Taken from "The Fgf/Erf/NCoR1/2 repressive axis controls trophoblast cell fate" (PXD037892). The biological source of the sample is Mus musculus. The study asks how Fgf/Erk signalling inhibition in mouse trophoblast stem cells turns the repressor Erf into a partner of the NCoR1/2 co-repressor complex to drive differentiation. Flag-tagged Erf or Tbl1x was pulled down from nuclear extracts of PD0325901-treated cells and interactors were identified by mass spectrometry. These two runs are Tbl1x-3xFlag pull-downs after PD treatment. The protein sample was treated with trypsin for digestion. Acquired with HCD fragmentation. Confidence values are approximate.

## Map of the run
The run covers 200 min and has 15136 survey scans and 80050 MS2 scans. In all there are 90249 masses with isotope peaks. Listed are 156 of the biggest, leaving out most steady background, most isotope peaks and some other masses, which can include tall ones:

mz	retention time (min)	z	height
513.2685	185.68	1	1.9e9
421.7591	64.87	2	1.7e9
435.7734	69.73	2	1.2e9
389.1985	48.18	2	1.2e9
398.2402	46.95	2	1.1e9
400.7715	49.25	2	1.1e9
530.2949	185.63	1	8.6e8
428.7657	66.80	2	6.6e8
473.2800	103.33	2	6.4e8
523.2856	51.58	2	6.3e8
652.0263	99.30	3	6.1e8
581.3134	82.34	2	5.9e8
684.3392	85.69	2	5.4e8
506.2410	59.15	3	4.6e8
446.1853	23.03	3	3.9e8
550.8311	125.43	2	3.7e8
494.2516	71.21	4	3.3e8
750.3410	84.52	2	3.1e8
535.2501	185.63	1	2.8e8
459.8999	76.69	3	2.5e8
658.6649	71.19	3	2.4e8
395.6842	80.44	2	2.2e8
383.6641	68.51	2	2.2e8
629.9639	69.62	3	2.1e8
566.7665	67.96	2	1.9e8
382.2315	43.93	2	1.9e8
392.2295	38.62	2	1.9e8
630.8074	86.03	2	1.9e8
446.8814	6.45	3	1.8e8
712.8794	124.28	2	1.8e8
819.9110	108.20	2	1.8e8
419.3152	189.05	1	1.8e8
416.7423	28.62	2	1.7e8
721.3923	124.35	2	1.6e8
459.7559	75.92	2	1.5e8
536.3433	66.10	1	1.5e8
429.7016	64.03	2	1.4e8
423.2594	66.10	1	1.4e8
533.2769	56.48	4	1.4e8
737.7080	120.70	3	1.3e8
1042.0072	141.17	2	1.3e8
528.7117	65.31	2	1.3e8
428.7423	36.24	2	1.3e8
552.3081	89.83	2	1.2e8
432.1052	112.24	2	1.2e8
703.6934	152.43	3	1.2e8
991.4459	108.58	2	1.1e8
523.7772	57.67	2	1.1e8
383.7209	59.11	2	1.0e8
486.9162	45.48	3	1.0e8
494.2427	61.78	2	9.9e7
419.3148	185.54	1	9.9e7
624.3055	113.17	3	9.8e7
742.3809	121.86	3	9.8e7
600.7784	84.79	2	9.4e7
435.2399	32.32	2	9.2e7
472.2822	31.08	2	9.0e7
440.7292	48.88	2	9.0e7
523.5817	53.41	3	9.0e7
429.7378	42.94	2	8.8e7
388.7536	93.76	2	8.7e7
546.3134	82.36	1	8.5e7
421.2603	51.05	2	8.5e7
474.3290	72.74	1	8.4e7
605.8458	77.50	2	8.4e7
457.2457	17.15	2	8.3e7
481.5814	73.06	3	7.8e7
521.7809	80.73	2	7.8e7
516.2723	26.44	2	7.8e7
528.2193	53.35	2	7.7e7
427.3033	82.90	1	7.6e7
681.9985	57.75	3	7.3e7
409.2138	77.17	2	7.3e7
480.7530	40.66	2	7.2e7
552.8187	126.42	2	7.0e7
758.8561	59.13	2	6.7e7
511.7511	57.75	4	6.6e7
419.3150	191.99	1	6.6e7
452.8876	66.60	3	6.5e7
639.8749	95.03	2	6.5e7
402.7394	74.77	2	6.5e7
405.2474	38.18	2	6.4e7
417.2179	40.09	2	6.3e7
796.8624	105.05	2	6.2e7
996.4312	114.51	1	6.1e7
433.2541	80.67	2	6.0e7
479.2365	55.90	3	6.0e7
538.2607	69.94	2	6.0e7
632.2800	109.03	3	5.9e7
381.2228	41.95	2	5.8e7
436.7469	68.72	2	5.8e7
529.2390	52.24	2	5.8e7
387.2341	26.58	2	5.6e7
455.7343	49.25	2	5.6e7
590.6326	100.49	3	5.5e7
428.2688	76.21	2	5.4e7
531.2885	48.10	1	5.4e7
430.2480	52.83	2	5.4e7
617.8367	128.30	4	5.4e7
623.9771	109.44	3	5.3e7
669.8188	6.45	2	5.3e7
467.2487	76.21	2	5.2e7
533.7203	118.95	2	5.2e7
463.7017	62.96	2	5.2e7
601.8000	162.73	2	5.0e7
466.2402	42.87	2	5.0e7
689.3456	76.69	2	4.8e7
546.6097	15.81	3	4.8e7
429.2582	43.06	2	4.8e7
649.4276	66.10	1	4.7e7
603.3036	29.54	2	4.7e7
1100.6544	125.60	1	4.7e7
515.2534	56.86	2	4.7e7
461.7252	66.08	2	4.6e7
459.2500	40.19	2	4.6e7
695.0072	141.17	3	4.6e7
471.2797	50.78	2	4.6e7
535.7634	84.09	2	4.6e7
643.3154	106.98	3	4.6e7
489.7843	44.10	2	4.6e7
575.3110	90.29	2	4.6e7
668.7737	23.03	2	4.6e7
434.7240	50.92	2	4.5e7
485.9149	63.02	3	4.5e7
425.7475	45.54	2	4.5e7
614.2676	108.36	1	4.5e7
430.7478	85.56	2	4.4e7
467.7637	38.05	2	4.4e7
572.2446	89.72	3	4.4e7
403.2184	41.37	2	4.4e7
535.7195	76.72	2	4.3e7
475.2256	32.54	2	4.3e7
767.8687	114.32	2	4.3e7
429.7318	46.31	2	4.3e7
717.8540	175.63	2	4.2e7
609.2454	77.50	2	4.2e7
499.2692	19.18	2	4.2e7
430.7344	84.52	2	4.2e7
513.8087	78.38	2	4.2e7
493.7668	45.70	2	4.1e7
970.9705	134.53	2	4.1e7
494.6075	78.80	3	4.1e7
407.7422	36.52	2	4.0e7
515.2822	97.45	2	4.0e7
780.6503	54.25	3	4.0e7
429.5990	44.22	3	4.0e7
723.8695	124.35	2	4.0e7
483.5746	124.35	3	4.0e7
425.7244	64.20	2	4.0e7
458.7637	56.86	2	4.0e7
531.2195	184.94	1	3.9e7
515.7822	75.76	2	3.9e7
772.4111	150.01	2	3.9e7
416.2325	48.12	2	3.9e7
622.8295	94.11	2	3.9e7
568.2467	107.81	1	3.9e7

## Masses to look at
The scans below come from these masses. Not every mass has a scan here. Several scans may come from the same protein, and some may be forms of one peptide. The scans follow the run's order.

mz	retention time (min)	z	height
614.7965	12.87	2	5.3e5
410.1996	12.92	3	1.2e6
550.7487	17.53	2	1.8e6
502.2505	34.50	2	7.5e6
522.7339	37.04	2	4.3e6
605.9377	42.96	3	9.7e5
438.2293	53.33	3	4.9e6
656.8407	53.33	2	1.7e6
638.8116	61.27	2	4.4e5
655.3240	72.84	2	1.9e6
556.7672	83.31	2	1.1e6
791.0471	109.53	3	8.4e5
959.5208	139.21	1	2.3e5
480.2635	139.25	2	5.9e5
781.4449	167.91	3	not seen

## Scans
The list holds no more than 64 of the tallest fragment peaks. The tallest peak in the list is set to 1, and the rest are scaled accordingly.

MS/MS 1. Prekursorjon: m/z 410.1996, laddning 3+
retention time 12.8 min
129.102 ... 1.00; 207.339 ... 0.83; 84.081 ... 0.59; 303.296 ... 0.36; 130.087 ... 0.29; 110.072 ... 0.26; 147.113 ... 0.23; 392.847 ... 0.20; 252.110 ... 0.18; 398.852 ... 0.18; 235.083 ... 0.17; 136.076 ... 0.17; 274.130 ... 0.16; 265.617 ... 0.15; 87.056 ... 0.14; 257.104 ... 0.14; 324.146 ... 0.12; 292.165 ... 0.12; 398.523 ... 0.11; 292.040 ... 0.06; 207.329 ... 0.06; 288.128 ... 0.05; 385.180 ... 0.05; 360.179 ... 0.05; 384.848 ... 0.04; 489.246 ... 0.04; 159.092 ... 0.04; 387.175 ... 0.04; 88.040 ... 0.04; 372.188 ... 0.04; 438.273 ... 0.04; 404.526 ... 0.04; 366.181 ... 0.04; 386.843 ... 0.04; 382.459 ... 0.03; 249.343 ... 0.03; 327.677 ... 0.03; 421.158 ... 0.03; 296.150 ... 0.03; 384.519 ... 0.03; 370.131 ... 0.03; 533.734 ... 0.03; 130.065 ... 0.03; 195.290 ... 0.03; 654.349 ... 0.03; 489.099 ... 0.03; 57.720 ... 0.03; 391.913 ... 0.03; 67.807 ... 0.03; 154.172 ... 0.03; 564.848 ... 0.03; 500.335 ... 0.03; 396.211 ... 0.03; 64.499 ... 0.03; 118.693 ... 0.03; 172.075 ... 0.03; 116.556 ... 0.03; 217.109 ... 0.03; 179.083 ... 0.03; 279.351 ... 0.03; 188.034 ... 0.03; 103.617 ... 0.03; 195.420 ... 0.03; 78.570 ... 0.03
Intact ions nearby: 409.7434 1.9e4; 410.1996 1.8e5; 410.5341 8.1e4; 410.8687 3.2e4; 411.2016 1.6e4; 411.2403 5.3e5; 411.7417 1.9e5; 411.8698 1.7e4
Peptide: NHWHSEYKK, secure, 98%
Source protein: MORC family CW-type zinc finger protein 4 (Morc4, Q8BMD7)
Peak labels: 84.081 -> immonium K-17, 87.056 -> a1, 110.072 -> immonium H, 129.102 -> y1-18, 130.087 -> y1-17, 136.076 -> immonium Y, 147.113 -> y1, 159.092 -> immonium W, 235.083 -> b2-17, 252.110 -> b2, 288.128 -> b4^2+, 327.677 -> y5^2+, 372.188 -> y8^3+, 396.211 -> y6^2+, 404.526 -> prec-17^3+, 421.158 -> b3-17, 438.273 -> y3, 489.246 -> y7^2+, 654.349 -> y5

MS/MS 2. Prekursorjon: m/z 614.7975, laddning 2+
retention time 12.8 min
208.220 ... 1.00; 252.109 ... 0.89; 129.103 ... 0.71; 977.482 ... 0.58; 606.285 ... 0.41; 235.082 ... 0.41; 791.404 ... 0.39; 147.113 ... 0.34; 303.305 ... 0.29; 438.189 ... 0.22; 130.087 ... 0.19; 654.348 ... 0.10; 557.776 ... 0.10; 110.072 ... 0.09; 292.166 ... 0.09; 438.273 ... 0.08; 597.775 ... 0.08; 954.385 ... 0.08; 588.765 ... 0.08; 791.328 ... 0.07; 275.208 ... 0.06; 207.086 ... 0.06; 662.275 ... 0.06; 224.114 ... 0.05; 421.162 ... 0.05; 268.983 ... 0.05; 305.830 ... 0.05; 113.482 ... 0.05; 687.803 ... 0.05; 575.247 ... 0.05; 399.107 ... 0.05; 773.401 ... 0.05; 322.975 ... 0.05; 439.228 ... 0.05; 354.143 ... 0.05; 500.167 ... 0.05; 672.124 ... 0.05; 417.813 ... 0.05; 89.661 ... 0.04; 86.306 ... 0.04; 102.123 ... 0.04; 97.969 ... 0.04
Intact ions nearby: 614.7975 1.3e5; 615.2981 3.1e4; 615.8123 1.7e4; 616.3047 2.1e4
The same neutral mass as scan 1, at another charge and at about the same time. The peaks in common include that scan's b2, y1, y3 and y5.
Peptide: NHWHSEYKK, secure, 99%
Source protein: MORC family CW-type zinc finger protein 4 (Morc4, Q8BMD7)
Peak labels: 110.072 -> immonium H, 129.103 -> y1-18, 130.087 -> y1-17, 147.113 -> y1, 224.114 -> a2, 235.082 -> b2-17, 252.109 -> b2, 275.208 -> y2, 292.166 -> YK internal, 354.143 -> HSE internal, 421.162 -> b3-17, 438.189 -> b3, 438.273 -> y3, 557.776 -> y8^2+, 575.247 -> b4, 606.285 -> prec-17^2+, 654.348 -> y5, 662.275 -> b5, 773.401 -> y6-18, 791.328 -> b6, 791.404 -> y6, 954.385 -> b7, 977.482 -> y7

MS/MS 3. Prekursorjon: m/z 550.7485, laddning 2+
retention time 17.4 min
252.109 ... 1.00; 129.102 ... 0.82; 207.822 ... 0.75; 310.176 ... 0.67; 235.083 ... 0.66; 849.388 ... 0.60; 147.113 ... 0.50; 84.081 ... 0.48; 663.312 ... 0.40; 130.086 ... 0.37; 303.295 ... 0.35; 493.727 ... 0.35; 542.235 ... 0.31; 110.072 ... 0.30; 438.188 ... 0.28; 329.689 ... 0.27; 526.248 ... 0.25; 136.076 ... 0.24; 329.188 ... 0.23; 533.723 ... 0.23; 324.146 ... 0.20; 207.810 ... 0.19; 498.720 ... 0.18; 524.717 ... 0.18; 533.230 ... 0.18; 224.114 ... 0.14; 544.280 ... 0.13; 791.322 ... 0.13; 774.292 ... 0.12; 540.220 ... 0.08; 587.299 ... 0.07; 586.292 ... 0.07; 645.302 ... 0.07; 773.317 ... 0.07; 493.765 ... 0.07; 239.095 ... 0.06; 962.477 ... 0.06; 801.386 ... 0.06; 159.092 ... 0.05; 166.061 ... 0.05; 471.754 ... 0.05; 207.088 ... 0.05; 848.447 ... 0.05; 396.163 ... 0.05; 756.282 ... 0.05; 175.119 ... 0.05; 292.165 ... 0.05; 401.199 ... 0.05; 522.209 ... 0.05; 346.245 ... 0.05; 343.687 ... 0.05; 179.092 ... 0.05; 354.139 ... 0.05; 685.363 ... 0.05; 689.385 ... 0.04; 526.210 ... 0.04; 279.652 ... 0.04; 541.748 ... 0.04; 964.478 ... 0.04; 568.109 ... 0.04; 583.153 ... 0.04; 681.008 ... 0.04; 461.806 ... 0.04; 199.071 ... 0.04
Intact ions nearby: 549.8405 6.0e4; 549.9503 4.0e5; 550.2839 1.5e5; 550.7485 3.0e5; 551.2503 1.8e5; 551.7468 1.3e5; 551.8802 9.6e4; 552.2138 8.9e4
Compared with scan 1, this peptide measures about 128.09 Da lighter. The peaks in common include that scan's b2 and y1. Shifted by that mass: scan 1's y3 to 310.176 (y2 here), y5 to 526.248 (y4 here).
Peptide: NHWHSEYK, secure, 99%
Source protein: MORC family CW-type zinc finger protein 4 (Morc4, Q8BMD7)
Peak labels: 84.081 -> immonium K-17, 110.072 -> immonium H, 129.102 -> y1-18, 130.086 -> y1-17, 136.076 -> immonium Y, 147.113 -> y1, 159.092 -> immonium W, 224.114 -> a2, 235.083 -> b2-17, 252.109 -> b2, 292.165 -> y2-18, 310.176 -> y2, 324.146 -> HW internal, 354.139 -> HSE internal, 396.163 -> b6^2+, 438.188 -> b3, 493.727 -> y7^2+, 526.248 -> y4, 540.220 -> WHSE internal, 541.748 -> prec-18^2+, 542.235 -> prec-17^2+, 645.302 -> y5-18, 663.312 -> y5, 773.317 -> b6-18, 774.292 -> b6-17, 791.322 -> b6, 849.388 -> y6

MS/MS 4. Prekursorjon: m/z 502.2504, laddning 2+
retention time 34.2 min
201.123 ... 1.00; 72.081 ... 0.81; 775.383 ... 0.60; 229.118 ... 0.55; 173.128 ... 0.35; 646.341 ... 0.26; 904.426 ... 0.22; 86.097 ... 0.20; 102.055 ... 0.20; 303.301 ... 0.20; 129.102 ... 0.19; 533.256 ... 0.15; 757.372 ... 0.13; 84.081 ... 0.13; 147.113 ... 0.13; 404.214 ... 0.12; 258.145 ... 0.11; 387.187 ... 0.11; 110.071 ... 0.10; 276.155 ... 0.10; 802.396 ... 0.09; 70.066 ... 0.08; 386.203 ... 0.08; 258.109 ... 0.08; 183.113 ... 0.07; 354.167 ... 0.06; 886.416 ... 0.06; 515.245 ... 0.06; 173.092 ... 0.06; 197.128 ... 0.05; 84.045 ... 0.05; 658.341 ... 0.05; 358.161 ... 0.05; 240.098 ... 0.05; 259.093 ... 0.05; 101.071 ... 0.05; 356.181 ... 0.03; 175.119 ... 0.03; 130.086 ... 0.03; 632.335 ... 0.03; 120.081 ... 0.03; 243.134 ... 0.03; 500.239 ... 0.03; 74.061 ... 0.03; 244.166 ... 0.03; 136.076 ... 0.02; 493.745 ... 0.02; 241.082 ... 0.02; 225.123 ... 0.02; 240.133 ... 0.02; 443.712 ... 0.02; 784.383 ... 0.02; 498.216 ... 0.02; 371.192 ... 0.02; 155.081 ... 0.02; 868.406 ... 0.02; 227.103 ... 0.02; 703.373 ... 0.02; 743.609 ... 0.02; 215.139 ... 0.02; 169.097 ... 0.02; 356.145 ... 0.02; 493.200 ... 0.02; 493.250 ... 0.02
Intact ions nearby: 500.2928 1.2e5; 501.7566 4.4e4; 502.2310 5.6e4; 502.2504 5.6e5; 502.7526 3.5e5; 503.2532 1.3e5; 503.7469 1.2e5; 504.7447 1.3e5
Peptide: VEELEQEK, secure, 99%
Source protein: MORC family CW-type zinc finger protein 4 (Morc4, Q8BMD7)
Peak labels: 72.081 -> immonium V, 84.045 -> immonium E-18, 84.081 -> immonium K-17, 86.097 -> immonium L/I, 101.071 -> immonium Q, 102.055 -> immonium E, 129.102 -> y1-18, 130.086 -> y1-17, 147.113 -> y1, 201.123 -> a2, 215.139 -> EL-28 internal, 225.123 -> EL-18 internal, 229.118 -> b2, 240.098 -> EQ-18 internal, 241.082 -> EE-18 internal, 243.134 -> EL internal, 258.109 -> EQ internal, 258.145 -> y2-18, 259.093 -> EE internal, 276.155 -> y2, 358.161 -> b3, 371.192 -> LEQ internal, 386.203 -> y3-18, 387.187 -> y3-17, 404.214 -> y3, 443.712 -> y7-18^2+, 493.250 -> prec-18^2+, 500.239 -> ELEQ internal, 515.245 -> y4-18, 533.256 -> y4, 646.341 -> y5, 757.372 -> y6-18, 775.383 -> y6, 886.416 -> y7-18, 904.426 -> y7

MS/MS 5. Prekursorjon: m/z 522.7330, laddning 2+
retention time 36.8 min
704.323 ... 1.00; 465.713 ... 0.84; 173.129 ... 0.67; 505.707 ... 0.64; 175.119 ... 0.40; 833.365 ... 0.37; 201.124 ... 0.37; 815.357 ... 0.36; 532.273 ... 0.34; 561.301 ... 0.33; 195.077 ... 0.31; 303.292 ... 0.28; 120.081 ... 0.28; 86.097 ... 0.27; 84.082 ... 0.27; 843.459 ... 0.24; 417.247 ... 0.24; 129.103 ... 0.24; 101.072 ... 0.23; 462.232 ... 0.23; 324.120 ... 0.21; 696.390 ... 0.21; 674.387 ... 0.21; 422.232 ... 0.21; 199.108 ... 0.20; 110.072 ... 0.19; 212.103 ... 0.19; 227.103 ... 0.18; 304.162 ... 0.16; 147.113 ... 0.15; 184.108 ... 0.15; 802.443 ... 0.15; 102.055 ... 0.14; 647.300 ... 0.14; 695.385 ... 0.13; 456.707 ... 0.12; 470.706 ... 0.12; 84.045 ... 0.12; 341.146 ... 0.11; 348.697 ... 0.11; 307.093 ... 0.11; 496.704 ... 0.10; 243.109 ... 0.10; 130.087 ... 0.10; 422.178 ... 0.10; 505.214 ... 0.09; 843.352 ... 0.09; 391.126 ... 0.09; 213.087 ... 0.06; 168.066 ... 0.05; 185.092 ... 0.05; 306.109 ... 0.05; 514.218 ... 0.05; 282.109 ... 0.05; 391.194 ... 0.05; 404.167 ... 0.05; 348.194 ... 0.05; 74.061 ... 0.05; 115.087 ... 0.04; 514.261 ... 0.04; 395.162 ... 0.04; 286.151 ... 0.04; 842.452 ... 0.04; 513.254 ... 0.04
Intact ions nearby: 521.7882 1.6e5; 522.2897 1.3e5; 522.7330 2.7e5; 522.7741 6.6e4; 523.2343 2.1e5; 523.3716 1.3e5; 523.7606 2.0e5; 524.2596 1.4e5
Peptide: NPEGDDLER, secure, 99%
Source protein: MORC family CW-type zinc finger protein 4 (Morc4, Q8BMD7)
Peak labels: 84.045 -> immonium E-18, 86.097 -> immonium L/I, 102.055 -> immonium E, 175.119 -> y1, 184.108 -> a2, 195.077 -> b2-17, 199.108 -> PE-28 internal, 212.103 -> b2, 227.103 -> PE internal, 286.151 -> y2-18, 304.162 -> y2, 324.120 -> b3-17, 341.146 -> b3, 417.247 -> y3, 456.707 -> y8-18^2+, 465.713 -> y8^2+, 514.218 -> prec-17^2+, 514.261 -> y4-18, 532.273 -> y4, 647.300 -> y5, 704.323 -> y6, 815.357 -> y7-18, 833.365 -> y7
Likely co-fragmented peptide: GGQQLVASER (2+), giving 243.109 -> b3, 391.194 -> y3, 462.232 -> y4, 561.301 -> y5, 674.387 -> y6, 802.443 -> y7

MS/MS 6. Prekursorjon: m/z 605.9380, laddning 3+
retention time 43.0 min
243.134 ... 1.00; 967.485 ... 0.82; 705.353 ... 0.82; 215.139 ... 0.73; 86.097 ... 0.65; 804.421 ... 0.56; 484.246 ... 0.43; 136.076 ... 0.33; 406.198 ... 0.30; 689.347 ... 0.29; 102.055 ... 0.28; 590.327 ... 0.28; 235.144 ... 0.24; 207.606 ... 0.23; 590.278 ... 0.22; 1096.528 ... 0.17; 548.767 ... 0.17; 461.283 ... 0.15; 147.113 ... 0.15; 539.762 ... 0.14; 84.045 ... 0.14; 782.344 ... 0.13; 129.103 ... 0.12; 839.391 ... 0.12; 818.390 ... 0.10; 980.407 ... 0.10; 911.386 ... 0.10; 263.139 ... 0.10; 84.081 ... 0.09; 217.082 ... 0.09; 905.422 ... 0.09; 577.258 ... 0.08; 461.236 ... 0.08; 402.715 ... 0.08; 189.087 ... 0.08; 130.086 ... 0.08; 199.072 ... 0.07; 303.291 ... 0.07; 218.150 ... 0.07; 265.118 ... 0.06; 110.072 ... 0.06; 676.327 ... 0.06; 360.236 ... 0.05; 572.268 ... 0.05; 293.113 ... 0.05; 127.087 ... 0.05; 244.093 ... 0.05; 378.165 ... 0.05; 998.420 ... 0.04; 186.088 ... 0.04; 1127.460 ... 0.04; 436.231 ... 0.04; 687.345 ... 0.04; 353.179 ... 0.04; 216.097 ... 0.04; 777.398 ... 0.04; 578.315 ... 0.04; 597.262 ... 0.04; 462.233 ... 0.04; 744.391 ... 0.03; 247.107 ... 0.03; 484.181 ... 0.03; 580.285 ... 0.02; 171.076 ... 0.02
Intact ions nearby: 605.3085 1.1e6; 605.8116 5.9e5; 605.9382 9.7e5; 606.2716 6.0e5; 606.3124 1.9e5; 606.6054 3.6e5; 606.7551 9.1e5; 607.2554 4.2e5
Peptide: GQLHGSSDESEVENEAK, secure, 99%
Source protein: U3 small nucleolar RNA-associated protein 18 homolog (Utp18, Q5SSI6)
Peak labels: 84.045 -> immonium E-18, 84.081 -> immonium K-17, 86.097 -> immonium L/I, 102.055 -> immonium E, 110.072 -> immonium H, 129.103 -> y1-18, 130.086 -> y1-17, 147.113 -> y1, 186.088 -> b2, 218.150 -> y2, 436.231 -> b4, 461.236 -> y4, 572.268 -> y5-18, 580.285 -> b6, 590.278 -> y5, 689.347 -> y6, 782.344 -> b8, 818.390 -> y7, 905.422 -> y8, 911.386 -> b9, 980.407 -> b10-18, 998.420 -> b10, 1127.460 -> b11

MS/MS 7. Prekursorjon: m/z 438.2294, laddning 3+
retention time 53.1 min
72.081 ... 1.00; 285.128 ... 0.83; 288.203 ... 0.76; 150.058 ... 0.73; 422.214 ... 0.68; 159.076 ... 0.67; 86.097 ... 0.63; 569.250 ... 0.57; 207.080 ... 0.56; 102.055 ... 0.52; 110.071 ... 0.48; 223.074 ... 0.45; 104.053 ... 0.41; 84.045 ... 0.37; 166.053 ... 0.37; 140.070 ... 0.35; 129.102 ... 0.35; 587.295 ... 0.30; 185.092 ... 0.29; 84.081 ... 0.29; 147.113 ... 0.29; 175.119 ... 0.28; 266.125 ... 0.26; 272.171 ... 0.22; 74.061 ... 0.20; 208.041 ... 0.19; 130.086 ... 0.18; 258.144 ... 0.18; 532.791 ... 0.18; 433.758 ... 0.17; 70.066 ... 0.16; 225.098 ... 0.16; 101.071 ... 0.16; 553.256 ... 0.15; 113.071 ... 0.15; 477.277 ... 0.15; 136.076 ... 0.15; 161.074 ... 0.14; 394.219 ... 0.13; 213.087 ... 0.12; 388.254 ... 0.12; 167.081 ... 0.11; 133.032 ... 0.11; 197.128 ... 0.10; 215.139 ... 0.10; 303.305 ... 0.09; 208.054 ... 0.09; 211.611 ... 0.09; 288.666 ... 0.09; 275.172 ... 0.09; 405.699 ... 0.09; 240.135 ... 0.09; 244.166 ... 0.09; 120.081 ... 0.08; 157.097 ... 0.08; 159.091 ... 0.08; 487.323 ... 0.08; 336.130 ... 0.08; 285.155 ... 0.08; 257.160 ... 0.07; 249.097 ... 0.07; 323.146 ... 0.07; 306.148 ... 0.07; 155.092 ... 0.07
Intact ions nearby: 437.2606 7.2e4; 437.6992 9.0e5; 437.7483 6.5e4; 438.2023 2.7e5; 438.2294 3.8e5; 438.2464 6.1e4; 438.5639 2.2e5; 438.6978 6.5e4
Peptide: ETESHLEVLQK, secure, 99%
Source protein: MORC family CW-type zinc finger protein 4 (Morc4, Q8BMD7)
Peak labels: 72.081 -> immonium V, 74.061 -> y1^2+, 84.045 -> immonium E-18, 84.081 -> immonium K-17, 86.097 -> immonium L/I, 101.071 -> immonium Q, 102.055 -> a1, 110.071 -> immonium H, 129.102 -> y1-18, 130.086 -> y1-17, 147.113 -> y1, 213.087 -> b2-18, 244.166 -> y4^2+, 257.160 -> y2-18, 258.144 -> y2-17, 275.172 -> y2, 388.254 -> y3, 433.758 -> y7^2+, 477.277 -> y8^2+, 487.323 -> y4, 532.791 -> y9-18^2+

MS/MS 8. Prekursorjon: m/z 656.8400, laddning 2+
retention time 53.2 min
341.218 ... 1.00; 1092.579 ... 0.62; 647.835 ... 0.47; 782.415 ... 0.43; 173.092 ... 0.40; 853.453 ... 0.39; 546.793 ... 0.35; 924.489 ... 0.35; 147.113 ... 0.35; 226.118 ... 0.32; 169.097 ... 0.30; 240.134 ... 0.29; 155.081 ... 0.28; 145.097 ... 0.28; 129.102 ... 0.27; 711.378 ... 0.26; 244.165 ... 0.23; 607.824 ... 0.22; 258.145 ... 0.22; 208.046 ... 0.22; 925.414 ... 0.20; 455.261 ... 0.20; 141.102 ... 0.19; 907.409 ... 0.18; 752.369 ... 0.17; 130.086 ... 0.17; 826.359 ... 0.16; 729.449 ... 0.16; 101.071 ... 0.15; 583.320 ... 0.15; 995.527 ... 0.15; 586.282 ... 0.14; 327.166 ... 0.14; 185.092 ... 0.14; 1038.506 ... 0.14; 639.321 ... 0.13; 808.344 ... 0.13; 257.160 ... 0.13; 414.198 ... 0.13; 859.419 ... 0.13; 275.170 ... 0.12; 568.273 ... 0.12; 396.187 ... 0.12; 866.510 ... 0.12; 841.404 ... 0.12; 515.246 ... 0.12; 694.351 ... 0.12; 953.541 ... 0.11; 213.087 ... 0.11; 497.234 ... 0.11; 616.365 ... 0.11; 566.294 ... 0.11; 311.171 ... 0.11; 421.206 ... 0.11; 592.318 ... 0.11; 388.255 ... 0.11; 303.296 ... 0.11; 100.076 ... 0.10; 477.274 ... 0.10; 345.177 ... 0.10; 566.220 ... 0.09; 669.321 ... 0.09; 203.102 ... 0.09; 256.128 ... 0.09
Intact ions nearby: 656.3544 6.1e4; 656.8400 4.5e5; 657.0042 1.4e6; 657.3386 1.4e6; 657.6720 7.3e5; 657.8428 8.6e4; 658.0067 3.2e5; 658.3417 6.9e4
The same neutral mass as scan 7, in a different charge state and at about the same time. Recurring here: scan 7's y1, y2, y3 and y8^2+.
Peptide: ETESHLEVLQK, secure, 99%
Source protein: MORC family CW-type zinc finger protein 4 (Morc4, Q8BMD7)
Peak labels: 101.071 -> immonium Q, 129.102 -> y1-18, 130.086 -> y1-17, 147.113 -> y1, 203.102 -> a2, 213.087 -> b2-18, 257.160 -> y2-18, 258.145 -> y2-17, 275.170 -> y2, 341.218 -> VLQ internal, 388.255 -> y3, 477.274 -> y8^2+, 566.220 -> b5-18, 583.320 -> y10-18^2+, 592.318 -> y10^2+, 616.365 -> y5, 647.835 -> prec-18^2+, 729.449 -> y6, 808.344 -> b7-18, 826.359 -> b7, 866.510 -> y7, 907.409 -> b8-18, 953.541 -> y8, 1038.506 -> b9

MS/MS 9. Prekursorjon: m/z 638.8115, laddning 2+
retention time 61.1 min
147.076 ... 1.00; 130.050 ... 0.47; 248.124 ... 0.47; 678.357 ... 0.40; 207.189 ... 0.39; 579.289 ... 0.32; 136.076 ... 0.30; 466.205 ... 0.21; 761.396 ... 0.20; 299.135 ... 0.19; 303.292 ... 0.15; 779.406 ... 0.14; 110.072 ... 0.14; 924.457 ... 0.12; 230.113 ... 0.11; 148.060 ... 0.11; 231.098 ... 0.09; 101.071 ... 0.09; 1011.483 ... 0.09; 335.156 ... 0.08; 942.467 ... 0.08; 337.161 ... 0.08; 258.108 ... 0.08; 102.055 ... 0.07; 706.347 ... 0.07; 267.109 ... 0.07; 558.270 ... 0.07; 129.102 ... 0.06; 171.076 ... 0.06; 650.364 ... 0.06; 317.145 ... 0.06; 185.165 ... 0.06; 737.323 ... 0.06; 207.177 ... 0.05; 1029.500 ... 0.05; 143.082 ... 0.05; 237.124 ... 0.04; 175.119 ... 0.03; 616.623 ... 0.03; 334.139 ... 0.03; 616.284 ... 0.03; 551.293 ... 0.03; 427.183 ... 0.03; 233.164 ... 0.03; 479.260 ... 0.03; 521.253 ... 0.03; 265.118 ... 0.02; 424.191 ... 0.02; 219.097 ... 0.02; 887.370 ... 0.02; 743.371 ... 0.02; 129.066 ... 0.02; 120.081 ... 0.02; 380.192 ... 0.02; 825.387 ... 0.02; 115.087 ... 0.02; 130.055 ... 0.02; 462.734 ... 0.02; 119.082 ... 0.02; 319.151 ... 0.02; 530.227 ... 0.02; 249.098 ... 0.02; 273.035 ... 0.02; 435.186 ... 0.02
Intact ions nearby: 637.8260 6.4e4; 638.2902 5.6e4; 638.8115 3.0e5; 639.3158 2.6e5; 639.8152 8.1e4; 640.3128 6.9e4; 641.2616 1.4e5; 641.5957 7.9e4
Peptide: AQHELVTYSTQ, secure, 99%
Source protein: MORC family CW-type zinc finger protein 4 (Morc4, Q8BMD7)
Peak labels: 101.071 -> immonium Q, 102.055 -> immonium E, 110.072 -> immonium H, 129.066 -> y1-18, 130.050 -> y1-17, 136.076 -> immonium Y, 147.076 -> y1, 230.113 -> y2-18, 231.098 -> y2-17, 237.124 -> TY-28 internal, 248.124 -> y2, 249.098 -> HE-18 internal, 265.118 -> TY internal, 267.109 -> HE internal, 317.145 -> y3-18, 319.151 -> b3-18, 335.156 -> y3, 337.161 -> b3, 380.192 -> HEL internal, 462.734 -> b8-18^2+, 466.205 -> b4, 479.260 -> HELV internal, 551.293 -> a5, 579.289 -> b5, 650.364 -> a6, 678.357 -> b6, 761.396 -> b7-18, 779.406 -> b7, 924.457 -> b8-18, 942.467 -> b8, 1011.483 -> b9-18, 1029.500 -> b9

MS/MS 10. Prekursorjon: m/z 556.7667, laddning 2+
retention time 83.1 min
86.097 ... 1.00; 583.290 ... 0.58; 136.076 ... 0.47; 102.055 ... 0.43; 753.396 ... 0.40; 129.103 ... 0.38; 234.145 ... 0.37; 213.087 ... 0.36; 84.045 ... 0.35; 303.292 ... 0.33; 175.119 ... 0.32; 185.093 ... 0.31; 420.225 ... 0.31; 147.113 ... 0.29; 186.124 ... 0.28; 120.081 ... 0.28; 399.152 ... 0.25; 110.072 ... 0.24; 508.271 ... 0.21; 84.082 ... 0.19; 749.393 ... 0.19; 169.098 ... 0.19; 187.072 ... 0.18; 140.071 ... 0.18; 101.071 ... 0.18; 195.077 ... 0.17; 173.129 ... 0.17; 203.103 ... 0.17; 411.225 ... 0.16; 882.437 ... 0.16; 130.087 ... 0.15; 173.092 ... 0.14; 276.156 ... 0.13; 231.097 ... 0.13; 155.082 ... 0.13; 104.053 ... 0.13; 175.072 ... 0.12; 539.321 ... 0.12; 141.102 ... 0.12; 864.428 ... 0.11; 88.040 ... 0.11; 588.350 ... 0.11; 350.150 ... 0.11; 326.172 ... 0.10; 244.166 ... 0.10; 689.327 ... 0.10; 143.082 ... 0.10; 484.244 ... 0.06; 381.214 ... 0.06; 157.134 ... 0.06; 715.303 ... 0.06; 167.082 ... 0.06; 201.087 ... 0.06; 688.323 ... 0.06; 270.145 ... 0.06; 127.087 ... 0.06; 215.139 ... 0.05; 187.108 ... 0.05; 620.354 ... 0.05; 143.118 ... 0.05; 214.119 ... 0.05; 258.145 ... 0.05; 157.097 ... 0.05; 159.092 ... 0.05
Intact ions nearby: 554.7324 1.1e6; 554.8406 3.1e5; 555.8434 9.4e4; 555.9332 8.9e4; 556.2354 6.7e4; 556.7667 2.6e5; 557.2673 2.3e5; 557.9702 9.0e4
Peptide: ETEGIYWSK, secure, 99%
Source protein: MORC family CW-type zinc finger protein 4 (Morc4, Q8BMD7)
Peak labels: 84.045 -> immonium E-18, 84.082 -> immonium K-17, 86.097 -> immonium L/I, 102.055 -> a1, 129.103 -> y1-18, 130.087 -> y1-17, 136.076 -> immonium Y, 147.113 -> y1, 159.092 -> immonium W, 187.072 -> EG internal, 203.103 -> a2, 213.087 -> b2-18, 231.097 -> b2, 234.145 -> y2, 350.150 -> YW internal, 399.152 -> b4-18, 420.225 -> y3, 583.290 -> y4, 753.396 -> y6, 864.428 -> y7-18, 882.437 -> y7

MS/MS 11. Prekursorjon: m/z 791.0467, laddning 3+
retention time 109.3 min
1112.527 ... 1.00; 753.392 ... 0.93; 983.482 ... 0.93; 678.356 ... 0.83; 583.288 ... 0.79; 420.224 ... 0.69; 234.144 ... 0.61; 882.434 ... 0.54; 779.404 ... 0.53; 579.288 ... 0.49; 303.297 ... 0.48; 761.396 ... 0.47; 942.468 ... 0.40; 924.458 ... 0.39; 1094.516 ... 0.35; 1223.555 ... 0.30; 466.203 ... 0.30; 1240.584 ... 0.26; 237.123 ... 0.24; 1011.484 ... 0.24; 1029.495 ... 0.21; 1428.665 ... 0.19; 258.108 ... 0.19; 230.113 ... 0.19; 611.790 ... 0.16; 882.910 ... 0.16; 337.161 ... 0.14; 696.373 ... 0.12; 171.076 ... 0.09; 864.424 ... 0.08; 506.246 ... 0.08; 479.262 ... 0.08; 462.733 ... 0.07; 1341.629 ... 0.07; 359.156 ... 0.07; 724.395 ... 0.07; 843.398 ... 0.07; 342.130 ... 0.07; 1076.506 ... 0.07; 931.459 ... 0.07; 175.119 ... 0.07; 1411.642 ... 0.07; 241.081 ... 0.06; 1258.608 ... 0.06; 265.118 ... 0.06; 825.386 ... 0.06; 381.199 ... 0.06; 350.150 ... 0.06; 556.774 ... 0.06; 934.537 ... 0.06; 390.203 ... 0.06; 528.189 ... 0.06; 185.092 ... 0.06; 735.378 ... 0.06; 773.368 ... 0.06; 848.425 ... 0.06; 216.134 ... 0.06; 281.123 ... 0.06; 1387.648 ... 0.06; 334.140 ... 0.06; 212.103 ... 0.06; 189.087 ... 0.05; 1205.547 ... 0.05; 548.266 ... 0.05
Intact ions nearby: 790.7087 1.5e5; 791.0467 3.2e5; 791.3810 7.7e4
Peptide: AQHELVTYSTQETEGIYWSK selected as M+1, secure, 99%
Source protein: MORC family CW-type zinc finger protein 4 (Morc4, Q8BMD7)
Peak labels: 171.076 -> ST-18 internal, 189.087 -> ST internal, 212.103 -> TQ-18 internal, 216.134 -> y2-18, 230.113 -> TQ internal, 234.144 -> y2, 237.123 -> TY-28 internal, 258.108 -> QE internal, 265.118 -> TY internal, 337.161 -> b3, 350.150 -> YW internal, 359.156 -> TQE internal, 381.199 -> b7-18^2+, 390.203 -> b7^2+, 420.224 -> y3, 462.733 -> b8-18^2+, 466.203 -> b4, 479.262 -> HELV internal, 506.246 -> b9-18^2+, 579.288 -> b5, 583.288 -> y4, 611.790 -> y10-18^2+, 678.356 -> b6, 696.373 -> y5, 735.378 -> y6-18, 753.392 -> y6, 761.396 -> b7-18, 779.404 -> b7, 864.424 -> y7-18, 882.434 -> y7, 924.458 -> b8-18, 942.468 -> b8, 983.482 -> y8, 1011.484 -> b9-18, 1029.495 -> b9, 1094.516 -> y9-18, 1112.527 -> y9, 1223.555 -> y10-17, 1240.584 -> y10, 1258.608 -> b11, 1341.629 -> y11, 1387.648 -> b12, 1411.642 -> y12-17, 1428.665 -> y12

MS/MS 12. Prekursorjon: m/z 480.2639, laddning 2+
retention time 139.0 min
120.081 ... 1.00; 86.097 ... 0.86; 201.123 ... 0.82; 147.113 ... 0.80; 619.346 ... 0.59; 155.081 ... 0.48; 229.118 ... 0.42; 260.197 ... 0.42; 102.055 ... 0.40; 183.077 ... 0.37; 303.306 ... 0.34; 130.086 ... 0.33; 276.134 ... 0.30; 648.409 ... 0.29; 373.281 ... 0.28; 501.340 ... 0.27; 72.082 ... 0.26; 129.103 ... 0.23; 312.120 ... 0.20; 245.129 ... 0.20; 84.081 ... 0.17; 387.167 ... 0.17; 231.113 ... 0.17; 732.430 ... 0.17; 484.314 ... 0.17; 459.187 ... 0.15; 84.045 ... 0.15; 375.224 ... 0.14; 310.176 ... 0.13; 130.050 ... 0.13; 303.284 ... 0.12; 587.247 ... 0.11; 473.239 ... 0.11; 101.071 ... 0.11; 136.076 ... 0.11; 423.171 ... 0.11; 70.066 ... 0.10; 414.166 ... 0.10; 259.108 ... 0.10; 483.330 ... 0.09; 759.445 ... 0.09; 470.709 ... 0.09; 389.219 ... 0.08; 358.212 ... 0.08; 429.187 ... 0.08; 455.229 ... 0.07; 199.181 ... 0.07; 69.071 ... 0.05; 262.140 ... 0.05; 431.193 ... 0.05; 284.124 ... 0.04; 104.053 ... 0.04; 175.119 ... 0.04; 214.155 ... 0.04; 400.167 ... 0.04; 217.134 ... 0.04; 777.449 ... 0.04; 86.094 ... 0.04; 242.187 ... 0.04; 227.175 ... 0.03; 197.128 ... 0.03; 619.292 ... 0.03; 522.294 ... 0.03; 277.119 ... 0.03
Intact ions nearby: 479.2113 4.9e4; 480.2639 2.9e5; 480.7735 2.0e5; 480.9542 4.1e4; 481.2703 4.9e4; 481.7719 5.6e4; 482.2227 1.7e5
Peptide: [Gln->pyro-Glu]-QAEFQILK, secure, 99%
Source protein: MORC family CW-type zinc finger protein 4 (Morc4, Q8BMD7)
Peak labels: 84.045 -> a1, 84.081 -> immonium K-17, 86.097 -> immonium L/I, 101.071 -> immonium Q, 102.055 -> immonium E, 120.081 -> immonium F, 129.103 -> y1-18, 130.086 -> y1-17, 147.113 -> y1, 155.081 -> a2, 183.077 -> b2, 199.181 -> IL-28 internal, 227.175 -> IL internal, 242.187 -> y2-18, 259.108 -> EF-18 internal, 260.197 -> y2, 276.134 -> FQ internal, 277.119 -> EF internal, 284.124 -> a3, 312.120 -> b3, 373.281 -> y3, 389.219 -> FQI internal, 431.193 -> a4, 459.187 -> b4, 483.330 -> y4-18, 484.314 -> y4-17, 501.340 -> y4, 587.247 -> b5, 648.409 -> y5, 759.445 -> y6-18, 777.449 -> y6

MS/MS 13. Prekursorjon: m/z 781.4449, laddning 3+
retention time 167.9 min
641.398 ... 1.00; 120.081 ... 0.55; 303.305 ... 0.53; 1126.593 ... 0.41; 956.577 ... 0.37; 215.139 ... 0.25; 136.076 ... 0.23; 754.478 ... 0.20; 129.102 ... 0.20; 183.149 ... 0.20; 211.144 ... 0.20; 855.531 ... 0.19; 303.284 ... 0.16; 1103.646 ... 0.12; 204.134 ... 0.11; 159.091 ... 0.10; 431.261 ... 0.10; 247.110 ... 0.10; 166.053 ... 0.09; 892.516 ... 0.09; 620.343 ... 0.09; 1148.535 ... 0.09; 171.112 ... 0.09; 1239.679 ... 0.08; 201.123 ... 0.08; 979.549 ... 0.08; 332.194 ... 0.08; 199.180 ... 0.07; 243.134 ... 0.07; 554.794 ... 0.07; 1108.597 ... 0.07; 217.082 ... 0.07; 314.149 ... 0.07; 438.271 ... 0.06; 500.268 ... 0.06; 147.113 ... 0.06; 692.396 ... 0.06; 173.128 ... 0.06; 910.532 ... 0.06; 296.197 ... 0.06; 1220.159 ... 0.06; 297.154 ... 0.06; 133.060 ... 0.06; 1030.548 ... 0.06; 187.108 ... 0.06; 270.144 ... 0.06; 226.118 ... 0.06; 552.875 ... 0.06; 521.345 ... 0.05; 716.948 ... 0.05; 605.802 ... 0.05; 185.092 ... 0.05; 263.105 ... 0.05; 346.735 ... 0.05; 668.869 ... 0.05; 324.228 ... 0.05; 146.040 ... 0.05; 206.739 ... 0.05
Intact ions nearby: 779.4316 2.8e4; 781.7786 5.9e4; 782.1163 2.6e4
Peptide: EIEKPITVSELFTTLPIVQGK, secure, 99%
Source protein: a variant or close relative of Ribonuclease P protein subunit p30 (Rpp30, O88796)
Peak labels: 120.081 -> immonium F, 129.102 -> y1-18, 147.113 -> y1, 173.128 -> TV-28 internal, 183.149 -> PI-28 internal, 187.108 -> y2-17, 201.123 -> TV internal, 204.134 -> y2, 211.144 -> PI internal, 215.139 -> a2, 217.082 -> SE internal, 243.134 -> b2, 324.228 -> LPI internal, 332.194 -> y3, 431.261 -> y4, 438.271 -> PIVQ internal, 500.268 -> b4, 554.794 -> b10-18^2+, 620.343 -> b11^2+, 641.398 -> y6, 692.396 -> b6-18, 754.478 -> y7, 855.531 -> y8, 892.516 -> b8-18, 910.532 -> b8, 956.577 -> y9, 979.549 -> b9-18, 1103.646 -> y10, 1108.597 -> b10-18, 1126.593 -> b10, 1239.679 -> b11

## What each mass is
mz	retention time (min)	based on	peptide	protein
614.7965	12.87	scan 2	NHWHSEYKK	Morc4
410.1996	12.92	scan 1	NHWHSEYKK	Morc4
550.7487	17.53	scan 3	NHWHSEYK	Morc4
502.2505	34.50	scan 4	VEELEQEK	Morc4
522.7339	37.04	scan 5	NPEGDDLER	Morc4
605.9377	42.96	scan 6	GQLHGSSDESEVENEAK	Utp18
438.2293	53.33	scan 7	ETESHLEVLQK	Morc4
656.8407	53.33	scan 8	ETESHLEVLQK	Morc4
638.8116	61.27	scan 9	AQHELVTYSTQ	Morc4
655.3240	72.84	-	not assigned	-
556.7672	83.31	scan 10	ETEGIYWSK	Morc4
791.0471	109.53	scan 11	AQHELVTYSTQETEGIYWSK selected as M+1	Morc4
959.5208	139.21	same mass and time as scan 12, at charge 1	[Gln->pyro-Glu]-QAEFQILK	Morc4
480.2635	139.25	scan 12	[Gln->pyro-Glu]-QAEFQILK	Morc4
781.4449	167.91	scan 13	EIEKPITVSELFTTLPIVQGK	a variant or close relative of Rpp30

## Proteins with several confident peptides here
- Scans 1, 2, 3, 4, 5, 7, 8, 9, 10, 11 and 12: 9 peptides of MORC family CW-type zinc finger protein 4 (Morc4, Q8BMD7). These scans cover residues 784-820, 827-834, 853-863 and 870-878 of its 928 residues.